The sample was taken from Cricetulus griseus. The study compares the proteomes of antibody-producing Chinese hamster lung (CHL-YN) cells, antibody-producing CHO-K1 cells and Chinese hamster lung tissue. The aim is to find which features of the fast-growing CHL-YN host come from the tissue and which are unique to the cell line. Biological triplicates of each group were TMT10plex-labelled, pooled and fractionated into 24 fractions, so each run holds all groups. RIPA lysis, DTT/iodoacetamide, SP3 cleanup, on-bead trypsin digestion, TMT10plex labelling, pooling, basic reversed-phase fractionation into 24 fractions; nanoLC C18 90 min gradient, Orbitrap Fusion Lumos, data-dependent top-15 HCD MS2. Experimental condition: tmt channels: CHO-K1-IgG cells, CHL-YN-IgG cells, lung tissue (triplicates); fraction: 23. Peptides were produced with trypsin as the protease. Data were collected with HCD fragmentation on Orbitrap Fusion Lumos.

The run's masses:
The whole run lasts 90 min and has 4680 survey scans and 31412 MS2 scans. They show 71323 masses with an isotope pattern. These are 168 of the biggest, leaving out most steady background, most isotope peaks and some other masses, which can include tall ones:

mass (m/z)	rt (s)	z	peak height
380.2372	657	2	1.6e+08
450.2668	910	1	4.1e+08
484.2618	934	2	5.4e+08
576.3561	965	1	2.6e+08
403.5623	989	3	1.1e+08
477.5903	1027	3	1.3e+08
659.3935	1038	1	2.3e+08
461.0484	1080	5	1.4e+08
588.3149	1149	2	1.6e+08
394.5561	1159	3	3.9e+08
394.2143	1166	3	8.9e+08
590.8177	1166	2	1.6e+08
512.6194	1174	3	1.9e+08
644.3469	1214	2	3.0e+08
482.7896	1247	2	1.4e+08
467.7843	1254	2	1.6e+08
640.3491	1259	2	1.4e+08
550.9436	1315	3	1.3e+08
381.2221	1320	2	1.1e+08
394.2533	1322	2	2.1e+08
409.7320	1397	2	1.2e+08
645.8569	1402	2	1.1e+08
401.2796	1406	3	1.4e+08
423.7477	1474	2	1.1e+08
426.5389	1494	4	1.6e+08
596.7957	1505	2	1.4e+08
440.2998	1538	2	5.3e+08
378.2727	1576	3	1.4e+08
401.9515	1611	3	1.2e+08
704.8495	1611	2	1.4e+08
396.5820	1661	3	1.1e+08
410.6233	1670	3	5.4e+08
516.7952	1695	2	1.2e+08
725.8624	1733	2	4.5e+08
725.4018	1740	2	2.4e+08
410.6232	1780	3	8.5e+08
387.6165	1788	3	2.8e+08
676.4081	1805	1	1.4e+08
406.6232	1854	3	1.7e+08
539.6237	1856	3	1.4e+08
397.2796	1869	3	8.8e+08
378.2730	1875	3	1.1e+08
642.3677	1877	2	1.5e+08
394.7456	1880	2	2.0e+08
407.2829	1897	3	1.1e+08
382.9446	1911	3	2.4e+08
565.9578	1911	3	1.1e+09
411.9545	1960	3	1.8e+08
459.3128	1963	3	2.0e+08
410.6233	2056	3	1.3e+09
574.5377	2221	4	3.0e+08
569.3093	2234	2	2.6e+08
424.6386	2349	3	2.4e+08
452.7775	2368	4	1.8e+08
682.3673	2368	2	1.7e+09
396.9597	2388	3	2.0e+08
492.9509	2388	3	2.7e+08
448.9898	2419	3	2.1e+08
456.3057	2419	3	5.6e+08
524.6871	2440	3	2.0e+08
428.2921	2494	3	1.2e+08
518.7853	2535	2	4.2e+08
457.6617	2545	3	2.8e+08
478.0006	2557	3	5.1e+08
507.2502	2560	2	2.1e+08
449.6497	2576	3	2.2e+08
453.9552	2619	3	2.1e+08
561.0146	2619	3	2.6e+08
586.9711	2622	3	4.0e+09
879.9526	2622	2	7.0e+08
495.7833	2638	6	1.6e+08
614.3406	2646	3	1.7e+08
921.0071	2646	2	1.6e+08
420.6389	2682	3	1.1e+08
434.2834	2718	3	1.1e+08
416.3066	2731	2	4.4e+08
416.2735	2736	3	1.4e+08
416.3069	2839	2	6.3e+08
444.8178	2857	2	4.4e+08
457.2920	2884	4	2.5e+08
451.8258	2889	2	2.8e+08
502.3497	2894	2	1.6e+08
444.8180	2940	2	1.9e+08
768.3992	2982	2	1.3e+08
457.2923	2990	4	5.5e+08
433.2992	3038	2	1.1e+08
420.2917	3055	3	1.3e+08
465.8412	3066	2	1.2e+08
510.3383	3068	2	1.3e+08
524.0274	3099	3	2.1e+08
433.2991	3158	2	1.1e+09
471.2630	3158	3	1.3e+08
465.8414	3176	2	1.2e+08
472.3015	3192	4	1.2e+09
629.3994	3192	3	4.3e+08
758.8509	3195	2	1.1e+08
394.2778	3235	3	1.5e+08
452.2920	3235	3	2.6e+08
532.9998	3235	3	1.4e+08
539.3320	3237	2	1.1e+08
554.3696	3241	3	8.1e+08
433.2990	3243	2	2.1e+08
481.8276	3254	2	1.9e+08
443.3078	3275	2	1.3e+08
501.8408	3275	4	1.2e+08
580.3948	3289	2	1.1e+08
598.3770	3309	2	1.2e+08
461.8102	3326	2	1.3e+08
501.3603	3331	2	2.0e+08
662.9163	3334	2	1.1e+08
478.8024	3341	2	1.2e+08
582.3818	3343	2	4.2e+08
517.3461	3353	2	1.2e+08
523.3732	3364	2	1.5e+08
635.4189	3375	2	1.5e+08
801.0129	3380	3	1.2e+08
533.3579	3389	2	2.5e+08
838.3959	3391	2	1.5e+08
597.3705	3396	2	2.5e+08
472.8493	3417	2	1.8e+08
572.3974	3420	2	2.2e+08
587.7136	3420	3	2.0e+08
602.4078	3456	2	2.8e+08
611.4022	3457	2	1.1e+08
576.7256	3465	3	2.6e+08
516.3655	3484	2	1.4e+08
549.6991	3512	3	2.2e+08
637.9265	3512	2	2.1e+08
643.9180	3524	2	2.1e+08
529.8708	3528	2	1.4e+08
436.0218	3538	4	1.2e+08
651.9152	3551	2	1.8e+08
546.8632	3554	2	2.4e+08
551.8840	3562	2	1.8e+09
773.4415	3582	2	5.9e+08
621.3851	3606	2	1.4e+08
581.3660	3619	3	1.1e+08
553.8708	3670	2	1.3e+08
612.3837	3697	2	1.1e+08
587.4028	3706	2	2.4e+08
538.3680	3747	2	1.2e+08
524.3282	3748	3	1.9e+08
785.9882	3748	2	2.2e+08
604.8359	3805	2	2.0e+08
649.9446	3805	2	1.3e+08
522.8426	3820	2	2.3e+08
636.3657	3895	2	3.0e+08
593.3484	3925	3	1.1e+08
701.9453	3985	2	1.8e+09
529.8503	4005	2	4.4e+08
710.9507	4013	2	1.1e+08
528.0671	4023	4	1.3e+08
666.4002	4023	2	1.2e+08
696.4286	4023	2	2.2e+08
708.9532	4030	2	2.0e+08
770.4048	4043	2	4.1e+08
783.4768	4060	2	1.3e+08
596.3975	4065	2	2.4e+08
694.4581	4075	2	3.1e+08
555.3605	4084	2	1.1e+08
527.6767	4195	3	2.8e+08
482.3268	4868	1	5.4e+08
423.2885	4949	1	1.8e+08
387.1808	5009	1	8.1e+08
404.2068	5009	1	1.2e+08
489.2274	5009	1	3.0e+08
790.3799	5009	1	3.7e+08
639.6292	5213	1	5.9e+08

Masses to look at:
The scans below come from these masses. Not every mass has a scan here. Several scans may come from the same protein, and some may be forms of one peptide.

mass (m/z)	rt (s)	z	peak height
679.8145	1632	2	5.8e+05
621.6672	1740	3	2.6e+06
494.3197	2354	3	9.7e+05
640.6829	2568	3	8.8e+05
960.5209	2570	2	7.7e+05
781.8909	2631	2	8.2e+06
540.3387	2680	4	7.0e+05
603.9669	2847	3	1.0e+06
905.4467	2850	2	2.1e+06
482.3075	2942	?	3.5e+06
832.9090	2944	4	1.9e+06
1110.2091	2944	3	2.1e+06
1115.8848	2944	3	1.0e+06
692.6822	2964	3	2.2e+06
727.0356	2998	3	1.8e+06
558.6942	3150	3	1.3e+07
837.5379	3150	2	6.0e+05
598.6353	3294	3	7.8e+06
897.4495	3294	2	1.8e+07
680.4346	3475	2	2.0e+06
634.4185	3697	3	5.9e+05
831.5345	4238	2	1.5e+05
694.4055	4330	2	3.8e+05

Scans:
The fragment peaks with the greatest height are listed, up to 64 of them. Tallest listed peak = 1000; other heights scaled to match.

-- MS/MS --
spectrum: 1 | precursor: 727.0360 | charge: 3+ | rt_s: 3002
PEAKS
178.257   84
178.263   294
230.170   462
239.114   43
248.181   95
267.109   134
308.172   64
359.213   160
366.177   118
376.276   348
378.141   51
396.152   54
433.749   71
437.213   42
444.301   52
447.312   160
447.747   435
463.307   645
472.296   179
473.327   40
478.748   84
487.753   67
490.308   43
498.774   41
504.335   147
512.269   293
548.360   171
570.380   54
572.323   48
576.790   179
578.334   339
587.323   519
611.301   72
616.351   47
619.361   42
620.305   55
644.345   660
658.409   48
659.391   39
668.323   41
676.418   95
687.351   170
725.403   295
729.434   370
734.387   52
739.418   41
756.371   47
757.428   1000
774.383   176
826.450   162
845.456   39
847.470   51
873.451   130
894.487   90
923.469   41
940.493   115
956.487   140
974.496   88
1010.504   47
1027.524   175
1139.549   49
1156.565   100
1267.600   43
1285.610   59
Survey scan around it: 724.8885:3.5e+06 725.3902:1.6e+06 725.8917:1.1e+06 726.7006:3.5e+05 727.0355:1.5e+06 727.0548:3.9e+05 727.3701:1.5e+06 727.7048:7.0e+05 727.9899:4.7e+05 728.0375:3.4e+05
Fragment annotation: {"cleaved tag": 230.170, "internal HE-CO": 239.114, "internal HE": 267.109, "internal GIH": 308.172, "b1": 359.213, "y1": 376.276, "internal HEE-H2O": 378.141, "internal HEE": 396.152, "internal GIHE": 437.213, "a2": 444.301, "b6++": 447.747, "y2": 463.307, "b2": 472.296, "b7++": 512.269, "b8++": 576.790, "y3": 578.334, "b3": 587.323, "b9-H2O++": 611.301, "a4": 616.351, "b9++": 620.305, "b4": 644.345, "b10-H2O++": 668.323, "y4": 725.403, "a5": 729.434, "b5-H2O": 739.418, "b5": 757.428, "y5": 826.450, "b6": 894.487, "y6-NH3": 923.469, "y6": 940.493, "y7-NH3": 1010.504, "y7": 1027.524, "y8-NH3": 1139.549, "y8": 1156.565, "y9-H2O": 1267.600, "y9": 1285.610}
Possible peptides:
- (+229.16)-EIN(+0.98)GIHEESNTFDSK(+229.16) | near certain
Source protein: LIM domain only protein 7 isoform X2 (Lmo7, A0A9J7HDT4)

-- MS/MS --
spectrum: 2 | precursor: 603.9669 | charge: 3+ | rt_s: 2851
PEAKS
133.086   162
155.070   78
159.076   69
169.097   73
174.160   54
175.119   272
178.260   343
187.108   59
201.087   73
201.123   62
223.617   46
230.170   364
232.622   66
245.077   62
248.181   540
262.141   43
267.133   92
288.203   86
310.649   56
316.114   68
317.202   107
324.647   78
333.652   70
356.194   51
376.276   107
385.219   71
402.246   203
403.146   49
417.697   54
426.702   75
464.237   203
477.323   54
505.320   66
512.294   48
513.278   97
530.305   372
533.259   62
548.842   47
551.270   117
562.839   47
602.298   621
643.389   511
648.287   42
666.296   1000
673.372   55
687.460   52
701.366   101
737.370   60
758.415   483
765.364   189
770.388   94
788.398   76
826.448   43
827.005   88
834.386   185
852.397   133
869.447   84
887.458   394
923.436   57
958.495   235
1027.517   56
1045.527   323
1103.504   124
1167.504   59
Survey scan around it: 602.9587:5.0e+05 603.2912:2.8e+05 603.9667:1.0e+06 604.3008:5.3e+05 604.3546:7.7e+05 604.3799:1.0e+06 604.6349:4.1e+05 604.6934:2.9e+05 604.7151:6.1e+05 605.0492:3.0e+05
Fragment annotation: {"internal SA": 159.076, "internal VS-H2O": 169.097, "y1": 175.119, "internal VS": 187.108, "internal AE": 201.087, "cleaved tag": 230.170, "internal ED": 245.077, "y2": 288.203, "internal AED": 316.114, "b1": 317.202, "internal IQN": 356.194, "y3-NH3": 385.219, "y3": 402.246, "internal SAED": 403.146, "b2": 464.237, "y4-H2O": 512.294, "y4-NH3": 513.278, "y4": 530.305, "b3-H2O": 533.259, "b3": 551.270, "b4-CH4SO": 602.298, "y5": 643.389, "b4-H2O": 648.287, "b4": 666.296, "b5-CH4SO": 701.366, "a5": 737.370, "y6": 758.415, "b5": 765.364, "b6-CH4SO": 788.398, "b6-H2O": 834.386, "b6": 852.397, "y7-H2O": 869.447, "y7": 887.458, "b7": 923.436, "y8": 958.495, "y9-H2O": 1027.517, "y9": 1045.527, "b9-CH4SO": 1103.504, "b9": 1167.504}
Possible peptides:
- (+229.16)-SM(+15.99)SDVSAEDIQNLR | near certain
Source protein: LIM domain only protein 7 isoform X2 (Lmo7, A0A9J7HDT4)

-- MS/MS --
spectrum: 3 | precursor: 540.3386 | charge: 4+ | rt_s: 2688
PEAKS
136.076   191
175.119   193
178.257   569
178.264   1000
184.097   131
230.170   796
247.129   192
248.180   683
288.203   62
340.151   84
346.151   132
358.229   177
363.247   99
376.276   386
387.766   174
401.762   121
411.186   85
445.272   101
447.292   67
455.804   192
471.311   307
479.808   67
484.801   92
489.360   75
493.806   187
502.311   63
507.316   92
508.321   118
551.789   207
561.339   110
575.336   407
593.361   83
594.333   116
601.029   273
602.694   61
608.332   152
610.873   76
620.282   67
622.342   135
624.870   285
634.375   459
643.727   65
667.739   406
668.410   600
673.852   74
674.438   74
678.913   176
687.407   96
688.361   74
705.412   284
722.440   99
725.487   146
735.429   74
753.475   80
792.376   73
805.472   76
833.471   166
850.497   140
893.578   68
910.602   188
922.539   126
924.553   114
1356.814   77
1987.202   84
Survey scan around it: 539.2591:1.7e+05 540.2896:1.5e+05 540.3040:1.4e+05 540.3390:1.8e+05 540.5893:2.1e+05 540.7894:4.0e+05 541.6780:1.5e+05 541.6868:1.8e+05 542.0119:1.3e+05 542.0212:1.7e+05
Fragment annotation: {"Y immonium": 136.076, "cleaved tag": 230.170, "y4-NH3++": 363.247, "y1": 376.276, "b3++": 401.762, "y6-NH3++": 447.292, "y6++": 455.804, "b5-H2O++": 484.801, "b5++": 493.806, "b6++": 575.336, "b7++": 624.870, "y10++": 678.913, "y4-NH3": 725.487, "b11-NH3++": 805.472, "y6-NH3": 893.578, "y6": 910.602, "y10": 1356.814}
Possible peptides:
- (+229.16)-SK(+229.16)QPSYVPAPLRK(+229.16) | very likely
Source protein: LIM domain only protein 7 isoform X2 (Lmo7, A0A9J7HDT4)

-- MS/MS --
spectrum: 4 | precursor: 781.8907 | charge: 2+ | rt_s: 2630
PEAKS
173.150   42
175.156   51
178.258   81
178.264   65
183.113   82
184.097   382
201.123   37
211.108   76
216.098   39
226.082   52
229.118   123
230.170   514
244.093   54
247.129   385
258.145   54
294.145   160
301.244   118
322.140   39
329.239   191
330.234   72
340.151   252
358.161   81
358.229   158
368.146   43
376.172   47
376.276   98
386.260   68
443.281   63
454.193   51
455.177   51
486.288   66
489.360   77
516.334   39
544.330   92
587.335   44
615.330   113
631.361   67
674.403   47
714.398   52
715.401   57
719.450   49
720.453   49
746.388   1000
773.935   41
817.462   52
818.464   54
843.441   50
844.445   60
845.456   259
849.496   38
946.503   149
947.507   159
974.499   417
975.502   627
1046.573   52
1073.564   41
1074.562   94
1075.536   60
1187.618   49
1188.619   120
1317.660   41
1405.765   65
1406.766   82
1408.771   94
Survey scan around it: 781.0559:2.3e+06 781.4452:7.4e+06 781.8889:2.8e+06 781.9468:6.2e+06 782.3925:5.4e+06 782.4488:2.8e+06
Fragment annotation: none
Possible peptides: none found

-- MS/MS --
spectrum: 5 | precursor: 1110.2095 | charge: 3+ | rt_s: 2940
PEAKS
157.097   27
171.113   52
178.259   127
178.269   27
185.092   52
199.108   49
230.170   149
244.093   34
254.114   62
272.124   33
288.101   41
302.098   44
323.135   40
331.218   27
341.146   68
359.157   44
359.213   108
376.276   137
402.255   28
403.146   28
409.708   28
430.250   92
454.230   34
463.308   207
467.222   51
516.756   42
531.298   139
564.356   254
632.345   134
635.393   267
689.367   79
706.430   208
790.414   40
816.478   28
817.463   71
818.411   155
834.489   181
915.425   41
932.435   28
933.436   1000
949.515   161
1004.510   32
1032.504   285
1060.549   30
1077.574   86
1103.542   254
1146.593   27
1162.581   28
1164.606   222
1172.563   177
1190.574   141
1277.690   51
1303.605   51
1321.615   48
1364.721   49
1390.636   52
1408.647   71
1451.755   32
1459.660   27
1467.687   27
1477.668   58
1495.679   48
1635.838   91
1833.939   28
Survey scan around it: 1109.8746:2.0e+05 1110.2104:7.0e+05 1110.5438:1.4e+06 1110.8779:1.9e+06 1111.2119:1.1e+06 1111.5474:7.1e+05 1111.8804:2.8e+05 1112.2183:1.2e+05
Fragment annotation: {"internal SP-CO": 157.097, "internal VA": 171.113, "internal SP": 185.092, "internal PT": 199.108, "cleaved tag": 230.170, "internal QD": 244.093, "internal SSP-H2O": 254.114, "internal SSP": 272.124, "internal GED": 302.098, "a1": 331.218, "internal PSSS": 359.157, "b1": 359.213, "y1": 376.276, "a2": 402.255, "internal TGED": 403.146, "b2": 430.250, "y2": 463.308, "b3": 531.298, "y3": 564.356, "b4": 632.345, "y4": 635.393, "b5": 689.367, "y5": 706.430, "a6": 790.414, "y6-H2O": 816.478, "y6-NH3": 817.463, "b6": 818.411, "y6": 834.489, "b7-H2O": 915.425, "b7": 933.436, "y7": 949.515, "y18++": 1004.510, "b8": 1032.504, "y8-NH3": 1060.549, "y8": 1077.574, "b9": 1103.542, "y9-H2O": 1146.593, "a10": 1162.581, "y9": 1164.606, "b10-H2O": 1172.563, "b10": 1190.574, "y10": 1277.690, "b11-H2O": 1303.605, "b11": 1321.615, "y11": 1364.721, "b12-H2O": 1390.636, "b12": 1408.647, "y12": 1451.755, "a13": 1467.687, "b13-H2O": 1477.668, "b13": 1495.679, "y14": 1635.838, "y16": 1833.939}
Possible peptides:
- (+229.16)-EATTGEDVASMSSPTPSSSLSQDQAATSK(+229.16) | near certain
Source protein: LIM domain only protein 7 isoform X2 (Lmo7, A0A9J7HDT4)

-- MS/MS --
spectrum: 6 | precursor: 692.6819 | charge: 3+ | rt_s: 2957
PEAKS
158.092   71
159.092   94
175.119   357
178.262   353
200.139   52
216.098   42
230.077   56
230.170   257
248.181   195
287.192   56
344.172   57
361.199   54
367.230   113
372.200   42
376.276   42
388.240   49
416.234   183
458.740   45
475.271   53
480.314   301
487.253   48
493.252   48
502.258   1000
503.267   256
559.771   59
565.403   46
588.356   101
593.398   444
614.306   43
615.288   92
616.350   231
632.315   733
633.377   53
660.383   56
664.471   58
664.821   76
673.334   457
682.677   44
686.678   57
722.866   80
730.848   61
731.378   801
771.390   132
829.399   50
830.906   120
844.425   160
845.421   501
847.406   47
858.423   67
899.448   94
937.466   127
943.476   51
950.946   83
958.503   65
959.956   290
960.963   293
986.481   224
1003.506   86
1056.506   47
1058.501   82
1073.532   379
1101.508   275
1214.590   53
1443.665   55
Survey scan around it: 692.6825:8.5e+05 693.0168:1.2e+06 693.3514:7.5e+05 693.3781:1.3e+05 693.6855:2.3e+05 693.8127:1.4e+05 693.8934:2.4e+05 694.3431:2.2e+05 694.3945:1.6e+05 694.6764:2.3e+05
Fragment annotation: {"y1-NH3": 158.092, "W immonium": 159.092, "y1": 175.119, "internal SQ": 216.098, "internal DN": 230.077, "cleaved tag": 230.170, "b1": 287.192, "y2-NH3": 344.172, "y2": 361.199, "internal SQR": 372.200, "a2": 388.240, "b2": 416.234, "y7++": 458.740, "a3": 475.271, "y8-H2O++": 493.252, "y8++": 502.258, "b3": 503.267, "y9++": 559.771, "a4": 588.356, "y5-H2O": 614.306, "y5-NH3": 615.288, "b4": 616.350, "y5": 632.315, "y11-NH3++": 664.821, "y11++": 673.334, "precursor-H2O+++": 686.678, "b11++": 722.866, "y12++": 730.848, "b5": 731.378, "b12++": 771.390, "y14++": 830.906, "b6": 845.421, "b14++": 858.423, "y7-NH3": 899.448, "b7": 958.503, "y8-NH3": 986.481, "y8": 1003.506, "b8-NH3": 1056.506, "b8": 1073.532, "y9-NH3": 1101.508, "y10-NH3": 1214.590, "y12-NH3": 1443.665}
Possible peptides:
- (+229.16)-GESLDNLDSQRPSSWR | near certain
Source protein: LIM domain only protein 7 isoform X2 (Lmo7, A0A9J7HDT4)

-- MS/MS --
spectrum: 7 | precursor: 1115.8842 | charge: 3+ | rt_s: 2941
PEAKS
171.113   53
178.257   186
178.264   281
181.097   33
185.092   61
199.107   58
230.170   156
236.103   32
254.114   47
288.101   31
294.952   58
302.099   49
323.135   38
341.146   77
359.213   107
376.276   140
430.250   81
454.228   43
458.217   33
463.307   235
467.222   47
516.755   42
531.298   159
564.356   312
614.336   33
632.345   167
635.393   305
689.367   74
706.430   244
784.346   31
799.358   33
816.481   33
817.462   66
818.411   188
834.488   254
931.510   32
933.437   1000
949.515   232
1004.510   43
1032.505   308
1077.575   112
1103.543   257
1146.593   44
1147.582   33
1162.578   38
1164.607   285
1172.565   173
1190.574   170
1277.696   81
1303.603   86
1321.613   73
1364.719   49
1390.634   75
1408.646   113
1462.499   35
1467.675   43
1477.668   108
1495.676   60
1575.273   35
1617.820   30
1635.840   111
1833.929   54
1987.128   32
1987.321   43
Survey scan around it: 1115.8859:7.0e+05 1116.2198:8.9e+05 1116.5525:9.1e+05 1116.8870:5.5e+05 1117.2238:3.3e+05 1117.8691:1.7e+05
Fragment annotation: {"internal VA": 171.113, "internal TP-H2O": 181.097, "internal PS": 185.092, "internal TP": 199.107, "cleaved tag": 230.170, "internal GED": 302.099, "b1": 359.213, "y1": 376.276, "b2": 430.250, "y2": 463.307, "b3": 531.298, "y3": 564.356, "b4-H2O": 614.336, "b4": 632.345, "y4": 635.393, "b5": 689.367, "y5": 706.430, "y6-H2O": 816.481, "y6-NH3": 817.462, "b6": 818.411, "y6": 834.488, "y7-H2O": 931.510, "b7": 933.437, "y7": 949.515, "a8": 1004.510, "b8": 1032.505, "y8": 1077.575, "b9": 1103.543, "y9-H2O": 1146.593, "y9-NH3": 1147.582, "a10": 1162.578, "y9": 1164.607, "b10-H2O": 1172.565, "b10": 1190.574, "y10": 1277.696, "b11-H2O": 1303.603, "b11": 1321.613, "y11": 1364.719, "b12-H2O": 1390.634, "b12": 1408.646, "a13": 1467.675, "b13-H2O": 1477.668, "b13": 1495.676, "y14-H2O": 1617.820, "y14": 1635.840}
Possible peptides:
- (+229.16)-EATTGEDVASMSSP(+15.99)TPSSSLSQDQAATSK(+229.16) as its M+1 isotope | very likely
Source protein: LIM domain only protein 7 isoform X2 (Lmo7, A0A9J7HDT4)

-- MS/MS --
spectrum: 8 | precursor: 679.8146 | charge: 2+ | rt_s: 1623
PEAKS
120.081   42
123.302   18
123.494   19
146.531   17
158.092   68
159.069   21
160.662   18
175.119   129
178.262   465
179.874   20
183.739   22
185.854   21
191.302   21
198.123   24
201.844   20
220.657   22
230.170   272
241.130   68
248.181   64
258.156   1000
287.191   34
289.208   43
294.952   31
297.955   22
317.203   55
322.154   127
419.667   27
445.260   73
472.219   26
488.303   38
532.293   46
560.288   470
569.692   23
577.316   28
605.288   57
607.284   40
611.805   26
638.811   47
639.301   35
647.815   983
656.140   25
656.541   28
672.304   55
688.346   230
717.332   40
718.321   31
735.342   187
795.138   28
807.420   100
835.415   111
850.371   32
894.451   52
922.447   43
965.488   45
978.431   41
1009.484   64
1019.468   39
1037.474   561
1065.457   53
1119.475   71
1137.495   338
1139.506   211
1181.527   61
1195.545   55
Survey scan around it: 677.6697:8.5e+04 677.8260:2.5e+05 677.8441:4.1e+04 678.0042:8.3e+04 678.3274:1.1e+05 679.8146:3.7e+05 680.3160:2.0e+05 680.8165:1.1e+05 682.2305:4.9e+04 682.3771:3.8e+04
Fragment annotation: {"F immonium": 120.081, "y1-NH3": 158.092, "y1": 175.119, "cleaved tag": 230.170, "y2-CH4SO": 258.156, "a1": 289.208, "b1": 317.203, "y2": 322.154, "b2": 445.260, "a3": 532.293, "b3": 560.288, "y5-CH4SO": 607.284, "precursor-CH4SO++": 647.815, "b4": 688.346, "y6-CH4SO": 735.342, "a5": 807.420, "b5": 835.415, "y7-CH4SO": 850.371, "a6": 894.451, "b6": 922.447, "y8-CH4SO": 978.431, "a7": 1009.484, "b7-H2O": 1019.468, "b7": 1037.474}
Possible peptides:
- (+229.16)-SQDQFSDM(+15.99)R | near certain
Source protein: LIM domain only protein 7 isoform X2 (Lmo7, A0A9J7HDT4)

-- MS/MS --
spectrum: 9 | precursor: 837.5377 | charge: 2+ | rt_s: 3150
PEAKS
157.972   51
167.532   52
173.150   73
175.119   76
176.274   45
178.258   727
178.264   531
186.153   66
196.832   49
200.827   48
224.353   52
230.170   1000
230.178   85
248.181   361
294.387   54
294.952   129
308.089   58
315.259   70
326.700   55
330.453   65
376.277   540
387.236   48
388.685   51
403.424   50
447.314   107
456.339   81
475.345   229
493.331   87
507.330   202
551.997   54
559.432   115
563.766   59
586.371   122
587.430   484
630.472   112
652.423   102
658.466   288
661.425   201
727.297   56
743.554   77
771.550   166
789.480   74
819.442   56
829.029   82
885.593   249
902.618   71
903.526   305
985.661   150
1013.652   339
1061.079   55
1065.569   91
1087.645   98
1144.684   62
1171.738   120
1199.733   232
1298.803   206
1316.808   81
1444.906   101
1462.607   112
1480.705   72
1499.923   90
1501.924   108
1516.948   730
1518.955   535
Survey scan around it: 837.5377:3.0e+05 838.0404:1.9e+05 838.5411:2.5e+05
Fragment annotation: {"cleaved tag": 230.170, "y1": 376.277, "y2": 475.345, "b5++": 507.330, "a1": 559.432, "b1": 587.430, "a2": 630.472, "b2": 658.466, "y3": 661.425, "a3": 743.554, "b3": 771.550, "y4": 789.480, "precursor-NH3++": 829.029, "b4": 885.593, "y5": 903.526, "a5": 985.661, "b5": 1013.652, "y7": 1087.645, "a6": 1171.738, "b6": 1199.733, "b7": 1298.803}
Possible peptides:
- (+229.16)-K(+229.16)AINQWVK(+229.16) | near certain
Source protein: Leukocyte elastase inhibitor (Serpinb1, G3GWX6)

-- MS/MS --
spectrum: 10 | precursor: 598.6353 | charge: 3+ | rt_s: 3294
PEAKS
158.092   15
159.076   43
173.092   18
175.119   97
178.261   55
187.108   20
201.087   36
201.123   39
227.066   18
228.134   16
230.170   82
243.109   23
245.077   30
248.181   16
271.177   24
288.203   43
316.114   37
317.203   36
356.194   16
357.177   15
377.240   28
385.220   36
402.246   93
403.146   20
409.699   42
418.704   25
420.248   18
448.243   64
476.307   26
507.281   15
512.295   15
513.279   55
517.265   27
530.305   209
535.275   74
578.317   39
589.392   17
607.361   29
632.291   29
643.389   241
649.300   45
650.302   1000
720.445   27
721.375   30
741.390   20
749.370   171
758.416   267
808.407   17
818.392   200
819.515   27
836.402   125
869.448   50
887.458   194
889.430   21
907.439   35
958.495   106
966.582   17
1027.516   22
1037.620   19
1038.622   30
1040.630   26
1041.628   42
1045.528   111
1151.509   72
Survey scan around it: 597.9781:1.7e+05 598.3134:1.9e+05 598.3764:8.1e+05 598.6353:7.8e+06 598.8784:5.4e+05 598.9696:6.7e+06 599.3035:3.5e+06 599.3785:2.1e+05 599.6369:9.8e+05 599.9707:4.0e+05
Relative to scan 2, the neutral mass is about 15.99 Da lighter. Recurring here: scan 2's y2, y3, y4, y5, y6, y7, y8 and y9. Moved by the same mass: that scan's b2 to 448.243, b3 to 535.275, b4 to 650.302, b5 to 749.370, b6 to 836.402.
Fragment annotation: {"y1-NH3": 158.092, "internal SA": 159.076, "internal AE-CO": 173.092, "y1": 175.119, "internal VS": 187.108, "internal AE": 201.087, "internal ED-H2O": 227.066, "internal NL": 228.134, "cleaved tag": 230.170, "internal QN": 243.109, "internal ED": 245.077, "y2-NH3": 271.177, "y2": 288.203, "internal AED": 316.114, "b1": 317.203, "internal IQN": 356.194, "internal DIQ": 357.177, "y3-NH3": 385.220, "y3": 402.246, "internal SAED": 403.146, "a2": 420.248, "b2": 448.243, "a3": 507.281, "y4-H2O": 512.295, "y4-NH3": 513.279, "b3-H2O": 517.265, "y4": 530.305, "b3": 535.275, "b4-H2O": 632.291, "y5": 643.389, "b4": 650.302, "a5": 721.375, "y6-NH3": 741.390, "b5": 749.370, "y6": 758.416, "a6": 808.407, "b6-H2O": 818.392, "b6": 836.402, "y7-H2O": 869.448, "y7": 887.458, "b7-H2O": 889.430, "b7": 907.439, "y8": 958.495, "y9-H2O": 1027.516, "y9": 1045.528, "b9": 1151.509}
Possible peptides:
- (+229.16)-SMSDVSAEDIQNLR | near certain
Source protein: LIM domain only protein 7 isoform X2 (Lmo7, A0A9J7HDT4)
Likely interfering peptide: (+229.16)-FVLSSGK(+229.16), 2+, precursor 598.38. Ions: b2 476.307, b3 589.392, y4 607.361, y5 720.445, y6 819.515

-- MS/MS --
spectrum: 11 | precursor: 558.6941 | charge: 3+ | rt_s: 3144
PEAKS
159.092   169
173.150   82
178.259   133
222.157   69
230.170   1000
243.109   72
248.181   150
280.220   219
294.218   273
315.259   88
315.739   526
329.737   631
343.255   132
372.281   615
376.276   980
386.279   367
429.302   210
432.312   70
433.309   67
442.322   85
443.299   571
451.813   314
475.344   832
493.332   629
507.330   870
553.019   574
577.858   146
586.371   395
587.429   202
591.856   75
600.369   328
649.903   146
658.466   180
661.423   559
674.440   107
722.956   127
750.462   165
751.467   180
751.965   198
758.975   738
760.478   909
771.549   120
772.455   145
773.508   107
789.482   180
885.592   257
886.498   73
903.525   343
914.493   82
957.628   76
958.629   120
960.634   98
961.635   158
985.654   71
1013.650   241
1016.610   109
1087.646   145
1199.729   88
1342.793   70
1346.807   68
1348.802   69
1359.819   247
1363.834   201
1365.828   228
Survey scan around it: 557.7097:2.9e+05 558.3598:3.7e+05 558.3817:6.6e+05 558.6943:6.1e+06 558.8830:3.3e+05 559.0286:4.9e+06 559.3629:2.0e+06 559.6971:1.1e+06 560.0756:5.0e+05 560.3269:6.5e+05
Same neutral mass as scan 9, in a different charge state and at about the same time. The peaks in common include scan 9's b5++, b6, y1, y2, y3, y4, y5 and y7.
Fragment annotation: {"W immonium": 159.092, "cleaved tag": 230.170, "internal NQ": 243.109, "b1++": 294.218, "b2++": 329.737, "y1": 376.276, "b3++": 386.279, "b4++": 443.299, "y2": 475.344, "b5++": 507.330, "precursor-NH3+++": 553.019, "b1": 587.429, "b6-NH3++": 591.856, "b6++": 600.369, "b7++": 649.903, "b2": 658.466, "y3": 661.423, "b3": 771.549, "y4-NH3": 772.455, "y4": 789.482, "b4": 885.592, "y5-NH3": 886.498, "y5": 903.525, "a5": 985.654, "b5": 1013.650, "y6": 1016.610, "y7": 1087.646, "b6": 1199.729}
Possible peptides:
- (+229.16)-K(+229.16)AINQWVK(+229.16) | near certain
Source protein: Leukocyte elastase inhibitor (Serpinb1, G3GWX6)

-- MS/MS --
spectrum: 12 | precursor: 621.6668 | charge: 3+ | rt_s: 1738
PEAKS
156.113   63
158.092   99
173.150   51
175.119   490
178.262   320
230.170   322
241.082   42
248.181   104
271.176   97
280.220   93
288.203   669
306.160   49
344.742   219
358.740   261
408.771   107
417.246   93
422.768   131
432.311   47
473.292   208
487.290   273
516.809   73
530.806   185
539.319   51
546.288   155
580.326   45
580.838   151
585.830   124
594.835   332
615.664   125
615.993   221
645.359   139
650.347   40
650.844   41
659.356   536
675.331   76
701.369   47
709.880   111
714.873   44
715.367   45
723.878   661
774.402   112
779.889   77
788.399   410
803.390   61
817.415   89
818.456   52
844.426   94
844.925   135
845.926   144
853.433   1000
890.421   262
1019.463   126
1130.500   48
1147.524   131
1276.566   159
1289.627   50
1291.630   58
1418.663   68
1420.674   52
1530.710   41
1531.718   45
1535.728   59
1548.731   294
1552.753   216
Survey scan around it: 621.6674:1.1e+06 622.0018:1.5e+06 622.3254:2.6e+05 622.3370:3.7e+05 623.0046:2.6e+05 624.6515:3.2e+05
Fragment annotation: {"y1-NH3": 158.092, "y1": 175.119, "cleaved tag": 230.170, "y2-NH3": 271.176, "y2": 288.203, "b2++": 358.740, "y3": 417.246, "b3++": 422.768, "b4++": 487.290, "b5++": 530.806, "y4": 546.288, "b6-H2O++": 585.830, "b6++": 594.835, "precursor-H2O+++": 615.664, "precursor-NH3+++": 615.993, "b7-H2O++": 650.347, "b7-NH3++": 650.844, "b7++": 659.356, "y5": 675.331, "b8-H2O++": 714.873, "b8-NH3++": 715.367, "b8++": 723.878, "b9-NH3++": 779.889, "b9++": 788.399, "y6": 803.390, "y7": 890.421, "y8": 1019.463, "y9-NH3": 1130.500, "y9": 1147.524, "y10": 1276.566}
Possible peptides:
- (+229.16)-K(+229.16)EQESQEEELR | near certain
Source protein: LIM domain only protein 7 isoform X2 (Lmo7, A0A9J7HDT4)

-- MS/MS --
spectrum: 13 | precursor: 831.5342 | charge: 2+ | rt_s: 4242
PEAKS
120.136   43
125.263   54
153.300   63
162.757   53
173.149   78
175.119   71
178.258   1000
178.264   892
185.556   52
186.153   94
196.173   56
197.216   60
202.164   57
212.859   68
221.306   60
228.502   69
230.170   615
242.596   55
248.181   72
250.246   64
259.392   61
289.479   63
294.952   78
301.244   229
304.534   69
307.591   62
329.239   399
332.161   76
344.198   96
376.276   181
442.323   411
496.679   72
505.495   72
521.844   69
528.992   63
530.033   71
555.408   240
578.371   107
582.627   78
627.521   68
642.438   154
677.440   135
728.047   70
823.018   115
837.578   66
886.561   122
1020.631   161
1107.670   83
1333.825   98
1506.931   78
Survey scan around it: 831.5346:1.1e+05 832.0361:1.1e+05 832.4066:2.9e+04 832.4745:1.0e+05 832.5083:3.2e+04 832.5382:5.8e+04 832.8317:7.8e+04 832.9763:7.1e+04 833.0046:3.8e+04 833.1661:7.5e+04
Fragment annotation: {"cleaved tag": 230.170, "a1": 301.244, "b1": 329.239, "internal SPF": 332.161, "internal PFV": 344.198, "y1": 376.276, "b2": 442.323, "b3": 555.408, "y3": 578.371, "b4": 642.438, "y4": 677.440, "precursor-NH3++": 823.018, "b6": 886.561, "y7": 1020.631, "y8": 1107.670, "y10": 1333.825}
Possible peptides:
- (+229.16)-VILSPFVVTTK(+229.16) | near certain
Source protein: SH3 domain-binding protein 4 (H671_2g5759, A0A061IEW3)

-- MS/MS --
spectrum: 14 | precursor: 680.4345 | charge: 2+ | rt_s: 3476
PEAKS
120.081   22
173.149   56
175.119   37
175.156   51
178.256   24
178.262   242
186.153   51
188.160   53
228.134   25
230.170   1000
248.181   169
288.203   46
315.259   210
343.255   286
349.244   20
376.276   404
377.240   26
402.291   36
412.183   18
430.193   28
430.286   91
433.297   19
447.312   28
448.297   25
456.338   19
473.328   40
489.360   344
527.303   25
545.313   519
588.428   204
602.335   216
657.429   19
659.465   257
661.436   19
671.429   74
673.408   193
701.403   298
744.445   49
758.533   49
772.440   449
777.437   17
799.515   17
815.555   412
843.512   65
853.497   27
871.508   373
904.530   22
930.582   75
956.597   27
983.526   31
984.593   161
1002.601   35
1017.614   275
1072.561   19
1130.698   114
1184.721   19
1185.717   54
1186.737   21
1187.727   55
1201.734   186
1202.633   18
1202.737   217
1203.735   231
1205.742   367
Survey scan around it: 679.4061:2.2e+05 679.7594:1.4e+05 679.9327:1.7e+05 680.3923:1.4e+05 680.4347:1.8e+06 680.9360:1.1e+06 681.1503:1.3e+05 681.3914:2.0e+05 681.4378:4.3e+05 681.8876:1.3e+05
Fragment annotation: {"internal GVA": 228.134, "cleaved tag": 230.170, "a1": 315.259, "b1": 343.255, "y1": 376.276, "a2": 402.291, "b2": 430.286, "y2": 489.360, "b3-H2O": 527.303, "b3": 545.313, "y3": 588.428, "b4": 602.335, "y4": 659.465, "precursor-H2O++": 671.429, "a5": 673.408, "b5": 701.403, "a6": 744.445, "y5": 758.533, "b6": 772.440, "y6": 815.555, "a7": 843.512, "b7-H2O": 853.497, "b7": 871.508, "y7": 930.582, "a8": 956.597, "b8": 984.593, "y8": 1017.614}
Possible peptides:
- (+229.16)-LSDGVAVLK(+229.16) | near certain
Source protein: 60 kDa heat shock protein, mitochondrial (HSPD1, P18687)

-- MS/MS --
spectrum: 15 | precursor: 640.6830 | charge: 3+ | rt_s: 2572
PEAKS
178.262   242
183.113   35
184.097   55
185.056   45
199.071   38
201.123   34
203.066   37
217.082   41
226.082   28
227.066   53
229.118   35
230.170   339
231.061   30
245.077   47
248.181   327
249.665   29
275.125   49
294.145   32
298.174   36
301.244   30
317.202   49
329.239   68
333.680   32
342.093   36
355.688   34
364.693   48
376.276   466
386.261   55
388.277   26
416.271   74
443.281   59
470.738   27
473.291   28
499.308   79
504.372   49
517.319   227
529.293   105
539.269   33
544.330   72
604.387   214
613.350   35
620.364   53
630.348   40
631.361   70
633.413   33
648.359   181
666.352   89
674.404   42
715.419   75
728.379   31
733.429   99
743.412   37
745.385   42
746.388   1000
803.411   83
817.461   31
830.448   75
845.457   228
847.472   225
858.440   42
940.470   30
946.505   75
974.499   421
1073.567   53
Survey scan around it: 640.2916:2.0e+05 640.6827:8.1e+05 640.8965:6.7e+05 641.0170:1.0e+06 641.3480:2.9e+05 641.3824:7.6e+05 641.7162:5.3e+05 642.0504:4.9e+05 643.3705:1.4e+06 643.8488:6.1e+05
Fragment annotation: {"internal SD-H2O": 185.056, "internal VE-CO": 201.123, "internal SD": 203.066, "internal VE": 229.118, "cleaved tag": 230.170, "a1": 301.244, "b1": 329.239, "y1": 376.276, "b2": 386.261, "b3": 443.281, "y6-H2O++": 529.293, "b4": 544.330, "y2": 604.387, "b5-H2O": 613.350, "b5": 631.361, "y3-H2O": 715.419, "b6-H2O": 728.379, "y3": 733.429, "b6": 746.388, "a7": 817.461, "y4-NH3": 830.448, "b7": 845.457, "y4": 847.472, "a8": 946.505, "b8": 974.499, "b9": 1073.567}
Possible peptides:
- (+229.16)-VGGTSDVEVNEK(+100.02)K(+229.16) | very likely
Source protein: 60 kDa heat shock protein, mitochondrial (HSPD1, P18687)

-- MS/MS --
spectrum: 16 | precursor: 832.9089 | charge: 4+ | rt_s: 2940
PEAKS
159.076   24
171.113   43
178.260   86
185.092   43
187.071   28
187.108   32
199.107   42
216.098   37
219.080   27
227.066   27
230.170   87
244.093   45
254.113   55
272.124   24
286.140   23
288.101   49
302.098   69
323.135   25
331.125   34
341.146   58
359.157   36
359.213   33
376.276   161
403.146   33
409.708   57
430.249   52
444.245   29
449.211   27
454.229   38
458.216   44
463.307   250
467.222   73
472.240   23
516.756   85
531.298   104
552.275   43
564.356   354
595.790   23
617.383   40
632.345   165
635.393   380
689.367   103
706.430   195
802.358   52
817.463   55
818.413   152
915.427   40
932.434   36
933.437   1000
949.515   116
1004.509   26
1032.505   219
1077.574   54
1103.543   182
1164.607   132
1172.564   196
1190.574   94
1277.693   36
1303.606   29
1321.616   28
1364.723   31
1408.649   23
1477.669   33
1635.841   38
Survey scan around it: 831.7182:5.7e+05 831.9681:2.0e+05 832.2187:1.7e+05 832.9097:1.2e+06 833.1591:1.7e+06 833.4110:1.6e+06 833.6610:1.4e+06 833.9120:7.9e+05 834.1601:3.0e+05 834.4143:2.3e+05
The same neutral mass as scan 5, in a different charge state and at about the same time. Shared peaks include that scan's y5, y7, y8, y9, y10, y11, y14 and y18++.
Fragment annotation: {"internal TG": 159.076, "internal VA": 171.113, "internal SP": 185.092, "internal GE": 187.071, "internal PT": 199.107, "internal SQ": 216.098, "internal SM": 219.080, "cleaved tag": 230.170, "internal QD": 244.093, "internal SSP-H2O": 254.113, "internal SSP": 272.124, "internal DVA": 286.140, "internal GED": 302.098, "internal SQD": 331.125, "internal PSSS": 359.157, "b1": 359.213, "y1": 376.276, "internal TGED": 403.146, "b2": 430.249, "y2": 463.307, "internal PSSSL": 472.240, "b3": 531.298, "y3": 564.356, "y4-H2O": 617.383, "b4": 632.345, "y4": 635.393, "b5": 689.367, "y5": 706.430, "y6-NH3": 817.463, "b6": 818.413, "b7-H2O": 915.427, "b7": 933.437, "y7": 949.515, "y18++": 1004.509, "b8": 1032.505, "y8": 1077.574, "b9": 1103.543, "y9": 1164.607, "b10-H2O": 1172.564, "b10": 1190.574, "y10": 1277.693, "b11-H2O": 1303.606, "b11": 1321.616, "y11": 1364.723, "b12": 1408.649, "b13-H2O": 1477.669, "y14": 1635.841}
Possible peptides:
- (+229.16)-EATTGEDVASMSSPTPSSSLSQDQAATSK(+229.16) | near certain
Source protein: LIM domain only protein 7 isoform X2 (Lmo7, A0A9J7HDT4)

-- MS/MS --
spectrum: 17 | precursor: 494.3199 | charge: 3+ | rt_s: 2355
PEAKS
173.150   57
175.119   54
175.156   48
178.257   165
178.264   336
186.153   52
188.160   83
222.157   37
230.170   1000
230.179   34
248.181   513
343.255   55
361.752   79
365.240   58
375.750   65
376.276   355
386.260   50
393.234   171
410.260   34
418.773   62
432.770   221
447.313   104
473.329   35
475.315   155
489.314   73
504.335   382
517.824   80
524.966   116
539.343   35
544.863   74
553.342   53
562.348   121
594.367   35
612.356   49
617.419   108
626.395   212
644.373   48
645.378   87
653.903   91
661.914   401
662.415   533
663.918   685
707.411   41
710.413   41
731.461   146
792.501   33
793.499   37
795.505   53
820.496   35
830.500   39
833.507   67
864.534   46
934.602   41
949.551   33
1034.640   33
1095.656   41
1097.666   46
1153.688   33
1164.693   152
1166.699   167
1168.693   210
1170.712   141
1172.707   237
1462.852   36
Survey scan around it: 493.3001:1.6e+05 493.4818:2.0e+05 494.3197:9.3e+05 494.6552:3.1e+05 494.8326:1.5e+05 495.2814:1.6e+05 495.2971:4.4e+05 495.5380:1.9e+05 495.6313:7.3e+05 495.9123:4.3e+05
Fragment annotation: {"cleaved tag": 230.170, "a1": 365.240, "b2++": 375.750, "y1": 376.276, "b1": 393.234, "b3++": 432.770, "y2": 447.313, "b4++": 489.314, "y3": 504.335, "b5++": 517.824, "y6++": 544.863, "b6++": 553.342, "y4": 617.419, "y5": 731.461, "b3": 864.534, "b5": 1034.640}
Possible peptides:
- (+229.16)-YK(+229.16)NIGAK(+229.16) | near certain
Source protein: 60 kDa heat shock protein, mitochondrial (HSPD1, P18687)

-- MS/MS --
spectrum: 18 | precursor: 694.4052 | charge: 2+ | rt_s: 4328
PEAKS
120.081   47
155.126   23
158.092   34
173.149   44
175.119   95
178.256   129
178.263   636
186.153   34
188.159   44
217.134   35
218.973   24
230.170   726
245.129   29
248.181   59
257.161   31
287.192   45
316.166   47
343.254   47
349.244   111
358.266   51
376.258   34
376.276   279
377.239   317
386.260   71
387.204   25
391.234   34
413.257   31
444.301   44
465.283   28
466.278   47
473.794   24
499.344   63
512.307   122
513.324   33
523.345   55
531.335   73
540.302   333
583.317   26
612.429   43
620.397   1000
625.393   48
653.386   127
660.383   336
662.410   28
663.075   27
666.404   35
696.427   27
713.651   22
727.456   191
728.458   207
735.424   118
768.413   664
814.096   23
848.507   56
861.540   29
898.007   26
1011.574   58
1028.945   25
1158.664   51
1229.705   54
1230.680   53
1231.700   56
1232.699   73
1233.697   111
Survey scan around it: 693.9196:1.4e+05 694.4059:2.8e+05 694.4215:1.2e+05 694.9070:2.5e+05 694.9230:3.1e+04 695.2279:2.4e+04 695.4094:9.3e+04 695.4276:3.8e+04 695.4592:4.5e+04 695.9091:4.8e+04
Fragment annotation: {"F immonium": 120.081, "internal PF-CO": 217.134, "cleaved tag": 230.170, "internal PF": 245.129, "a1": 349.244, "y1-H2O": 358.266, "y1": 376.276, "b1": 377.239, "a2": 512.307, "y2": 523.345, "b2": 540.302, "y3": 620.397, "a3": 625.393, "b3": 653.386, "y4": 735.424, "b4": 768.413, "y5": 848.507, "y6": 1011.574}
Possible peptides:
- (+229.16)-FYIDPFK(+229.16) | near certain
Source protein: H/ACA ribonucleoprotein complex subunit (LOC103159924, A0A8C2LHF9)

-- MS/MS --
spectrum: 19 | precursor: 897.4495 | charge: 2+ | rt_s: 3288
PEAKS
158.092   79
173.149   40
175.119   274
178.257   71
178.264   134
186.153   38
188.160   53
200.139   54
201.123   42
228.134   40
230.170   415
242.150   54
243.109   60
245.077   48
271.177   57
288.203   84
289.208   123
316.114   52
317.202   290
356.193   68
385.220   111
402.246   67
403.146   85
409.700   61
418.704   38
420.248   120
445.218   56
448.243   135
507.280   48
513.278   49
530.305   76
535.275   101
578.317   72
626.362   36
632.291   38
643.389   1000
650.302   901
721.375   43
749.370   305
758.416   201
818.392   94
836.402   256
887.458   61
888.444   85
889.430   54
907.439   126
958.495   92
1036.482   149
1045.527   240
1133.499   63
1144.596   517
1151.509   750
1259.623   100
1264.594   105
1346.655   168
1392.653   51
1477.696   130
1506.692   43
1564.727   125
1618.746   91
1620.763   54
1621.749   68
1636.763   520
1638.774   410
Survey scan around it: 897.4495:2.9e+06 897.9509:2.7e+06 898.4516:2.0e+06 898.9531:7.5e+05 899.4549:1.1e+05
The same neutral mass as scan 10, in a different charge state and at about the same time. Shared peaks include that scan's y2, y3, y4, y5, y6, y7, y8 and y9.
Fragment annotation: {"y1-NH3": 158.092, "y1": 175.119, "internal NL-CO": 200.139, "internal NL": 228.134, "cleaved tag": 230.170, "internal IQ": 242.150, "internal QN": 243.109, "internal ED": 245.077, "y2-NH3": 271.177, "y2": 288.203, "a1": 289.208, "internal AED": 316.114, "b1": 317.202, "internal IQN": 356.193, "y3-NH3": 385.220, "y3": 402.246, "internal SAED": 403.146, "a2": 420.248, "b2": 448.243, "a3": 507.280, "y4-NH3": 513.278, "y4": 530.305, "b3": 535.275, "y5-NH3": 626.362, "b4-H2O": 632.291, "y5": 643.389, "b4": 650.302, "a5": 721.375, "b5": 749.370, "y6": 758.416, "b6-H2O": 818.392, "b6": 836.402, "y7": 887.458, "precursor-H2O++": 888.444, "b7-H2O": 889.430, "b7": 907.439, "y8": 958.495, "b8": 1036.482, "y9": 1045.527, "b9-H2O": 1133.499, "y10": 1144.596, "b9": 1151.509, "y11": 1259.623, "b10": 1264.594, "y12": 1346.655, "b11": 1392.653, "y13": 1477.696, "b12": 1506.692}
Possible peptides:
- (+229.16)-SMSDVSAEDIQNLR | near certain
Source protein: LIM domain only protein 7 isoform X2 (Lmo7, A0A9J7HDT4)

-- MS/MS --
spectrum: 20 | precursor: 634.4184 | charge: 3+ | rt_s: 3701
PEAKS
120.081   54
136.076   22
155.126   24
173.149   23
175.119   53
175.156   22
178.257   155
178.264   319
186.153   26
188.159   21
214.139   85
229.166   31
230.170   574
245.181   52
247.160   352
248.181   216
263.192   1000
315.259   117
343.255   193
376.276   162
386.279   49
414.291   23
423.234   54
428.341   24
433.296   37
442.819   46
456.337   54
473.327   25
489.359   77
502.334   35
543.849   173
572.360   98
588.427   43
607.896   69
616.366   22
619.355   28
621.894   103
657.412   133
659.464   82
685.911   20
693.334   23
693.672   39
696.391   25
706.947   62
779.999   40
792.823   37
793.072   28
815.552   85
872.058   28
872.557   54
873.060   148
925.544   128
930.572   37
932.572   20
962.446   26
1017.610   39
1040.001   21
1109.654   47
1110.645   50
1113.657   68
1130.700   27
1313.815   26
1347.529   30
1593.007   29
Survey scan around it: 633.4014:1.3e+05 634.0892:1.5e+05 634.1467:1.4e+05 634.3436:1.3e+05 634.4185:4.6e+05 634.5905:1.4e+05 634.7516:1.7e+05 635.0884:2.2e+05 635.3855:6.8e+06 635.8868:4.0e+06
Compared with scan 14, the neutral mass is about 541.38 Da heavier. Shared peaks include that scan's b1, y1, y2, y3, y4, y6, y7 and y8. Moved by the same mass: scan 14's b6 to 1313.815 (b9 here).
Fragment annotation: {"cleaved tag": 230.170, "y2++": 245.181, "a1": 315.259, "b1": 343.255, "y1": 376.276, "b3++": 386.279, "b2": 414.291, "b4++": 442.819, "y2": 489.359, "b6++": 543.849, "b7++": 572.360, "y3": 588.427, "b8++": 621.894, "b9++": 657.412, "y4": 659.464, "b10++": 706.947, "y11++": 779.999, "y6": 815.552, "y7": 930.572, "y8": 1017.610, "y9": 1130.700, "b9": 1313.815}
Possible peptides:
- (+229.16)-LAK(+229.16)LSDGVAVLK(+229.16) | near certain
Source protein: 60 kDa heat shock protein, mitochondrial (HSPD1, P18687)

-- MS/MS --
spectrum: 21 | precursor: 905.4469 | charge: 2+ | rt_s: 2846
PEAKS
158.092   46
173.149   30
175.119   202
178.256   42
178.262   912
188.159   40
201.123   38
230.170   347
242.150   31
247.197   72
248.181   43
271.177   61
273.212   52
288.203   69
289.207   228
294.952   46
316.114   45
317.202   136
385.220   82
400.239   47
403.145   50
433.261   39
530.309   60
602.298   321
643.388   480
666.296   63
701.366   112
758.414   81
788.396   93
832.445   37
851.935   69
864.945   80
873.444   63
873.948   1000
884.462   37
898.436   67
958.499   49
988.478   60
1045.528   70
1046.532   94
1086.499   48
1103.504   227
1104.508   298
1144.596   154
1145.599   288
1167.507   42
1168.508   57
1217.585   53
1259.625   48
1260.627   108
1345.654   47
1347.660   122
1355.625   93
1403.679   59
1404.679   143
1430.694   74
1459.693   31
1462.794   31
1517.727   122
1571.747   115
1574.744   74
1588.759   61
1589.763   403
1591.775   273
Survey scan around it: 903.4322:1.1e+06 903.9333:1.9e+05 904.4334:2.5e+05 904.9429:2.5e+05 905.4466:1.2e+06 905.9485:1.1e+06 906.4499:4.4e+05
The same neutral mass as scan 2, at another charge and at about the same time. Shared peaks include that scan's b9, y1, y2, y4, y5, y6, y8 and y9.
Fragment annotation: {"y1-NH3": 158.092, "y1": 175.119, "cleaved tag": 230.170, "y2-NH3": 271.177, "y2": 288.203, "a1": 289.207, "internal AED": 316.114, "b1": 317.202, "y3-NH3": 385.220, "b2-CH4SO": 400.239, "internal SAED": 403.145, "y4": 530.309, "b4-CH4SO": 602.298, "y5": 643.388, "b4": 666.296, "b5-CH4SO": 701.366, "y6": 758.414, "b6-CH4SO": 788.396, "precursor-CH4SO++": 873.444, "y8": 958.499, "b8-CH4SO": 988.478, "y9": 1045.528, "b9-CH4SO": 1103.504, "b9-CH4SO isotope": 1104.508, "y10": 1144.596, "b9": 1167.507, "b9 isotope": 1168.508, "y11": 1259.625}
Possible peptides:
- (+229.16)-SM(+15.99)SDVSAEDIQNLR | near certain
Source protein: LIM domain only protein 7 isoform X2 (Lmo7, A0A9J7HDT4)

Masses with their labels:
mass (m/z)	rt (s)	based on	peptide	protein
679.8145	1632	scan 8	(+229.16)-SQDQFSDM(+15.99)R	Lmo7
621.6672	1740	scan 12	(+229.16)-K(+229.16)EQESQEEELR	Lmo7
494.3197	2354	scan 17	(+229.16)-YK(+229.16)NIGAK(+229.16)	HSPD1
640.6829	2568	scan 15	(+229.16)-VGGTSDVEVNEK(+100.02)K(+229.16)	HSPD1
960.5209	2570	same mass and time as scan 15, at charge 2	(+229.16)-VGGTSDVEVNEK(+100.02)K(+229.16)	HSPD1
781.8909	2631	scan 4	unknown	-
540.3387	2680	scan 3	(+229.16)-SK(+229.16)QPSYVPAPLRK(+229.16)	Lmo7
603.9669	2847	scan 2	(+229.16)-SM(+15.99)SDVSAEDIQNLR	Lmo7
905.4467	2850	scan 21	(+229.16)-SM(+15.99)SDVSAEDIQNLR	Lmo7
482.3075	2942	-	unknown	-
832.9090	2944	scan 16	(+229.16)-EATTGEDVASMSSPTPSSSLSQDQAATSK(+229.16)	Lmo7
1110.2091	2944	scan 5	(+229.16)-EATTGEDVASMSSPTPSSSLSQDQAATSK(+229.16)	Lmo7
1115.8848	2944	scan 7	(+229.16)-EATTGEDVASMSSP(+15.99)TPSSSLSQDQAATSK(+229.16) as its M+1 isotope	Lmo7
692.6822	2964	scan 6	(+229.16)-GESLDNLDSQRPSSWR	Lmo7
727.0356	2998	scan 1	(+229.16)-EIN(+0.98)GIHEESNTFDSK(+229.16)	Lmo7
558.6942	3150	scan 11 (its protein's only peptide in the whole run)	(+229.16)-K(+229.16)AINQWVK(+229.16)	Serpinb1 (rests on one peptide)
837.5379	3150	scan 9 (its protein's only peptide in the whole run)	(+229.16)-K(+229.16)AINQWVK(+229.16)	Serpinb1 (rests on one peptide)
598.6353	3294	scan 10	(+229.16)-SMSDVSAEDIQNLR	Lmo7
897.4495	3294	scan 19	(+229.16)-SMSDVSAEDIQNLR	Lmo7
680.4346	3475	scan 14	(+229.16)-LSDGVAVLK(+229.16)	HSPD1
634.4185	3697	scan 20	(+229.16)-LAK(+229.16)LSDGVAVLK(+229.16)	HSPD1
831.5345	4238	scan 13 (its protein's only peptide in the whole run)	(+229.16)-VILSPFVVTTK(+229.16)	SH3 domain-binding protein 4 (A0A061IEW3) (rests on one peptide)
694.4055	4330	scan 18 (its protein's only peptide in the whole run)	(+229.16)-FYIDPFK(+229.16)	H/ACA ribonucleoprotein complex subunit (A0A8C2LHF9) (rests on one peptide)

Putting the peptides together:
- Scans 1, 2, 3, 5, 6, 7, 8, 10, 12, 16, 19 and 21: 7 peptides of LIM domain only protein 7 isoform X2 (Lmo7, A0A9J7HDT4). These scans cover residues 33-45, 85-98, 394-422, 451-459, 614-628, 796-806 and 979-994 of its 1152 residues.
- Scans 14, 15, 17 and 20: 4 peptides of 60 kDa heat shock protein, mitochondrial (HSPD1, P18687). These scans cover residues 90-96 and 394-418 of its 573 residues.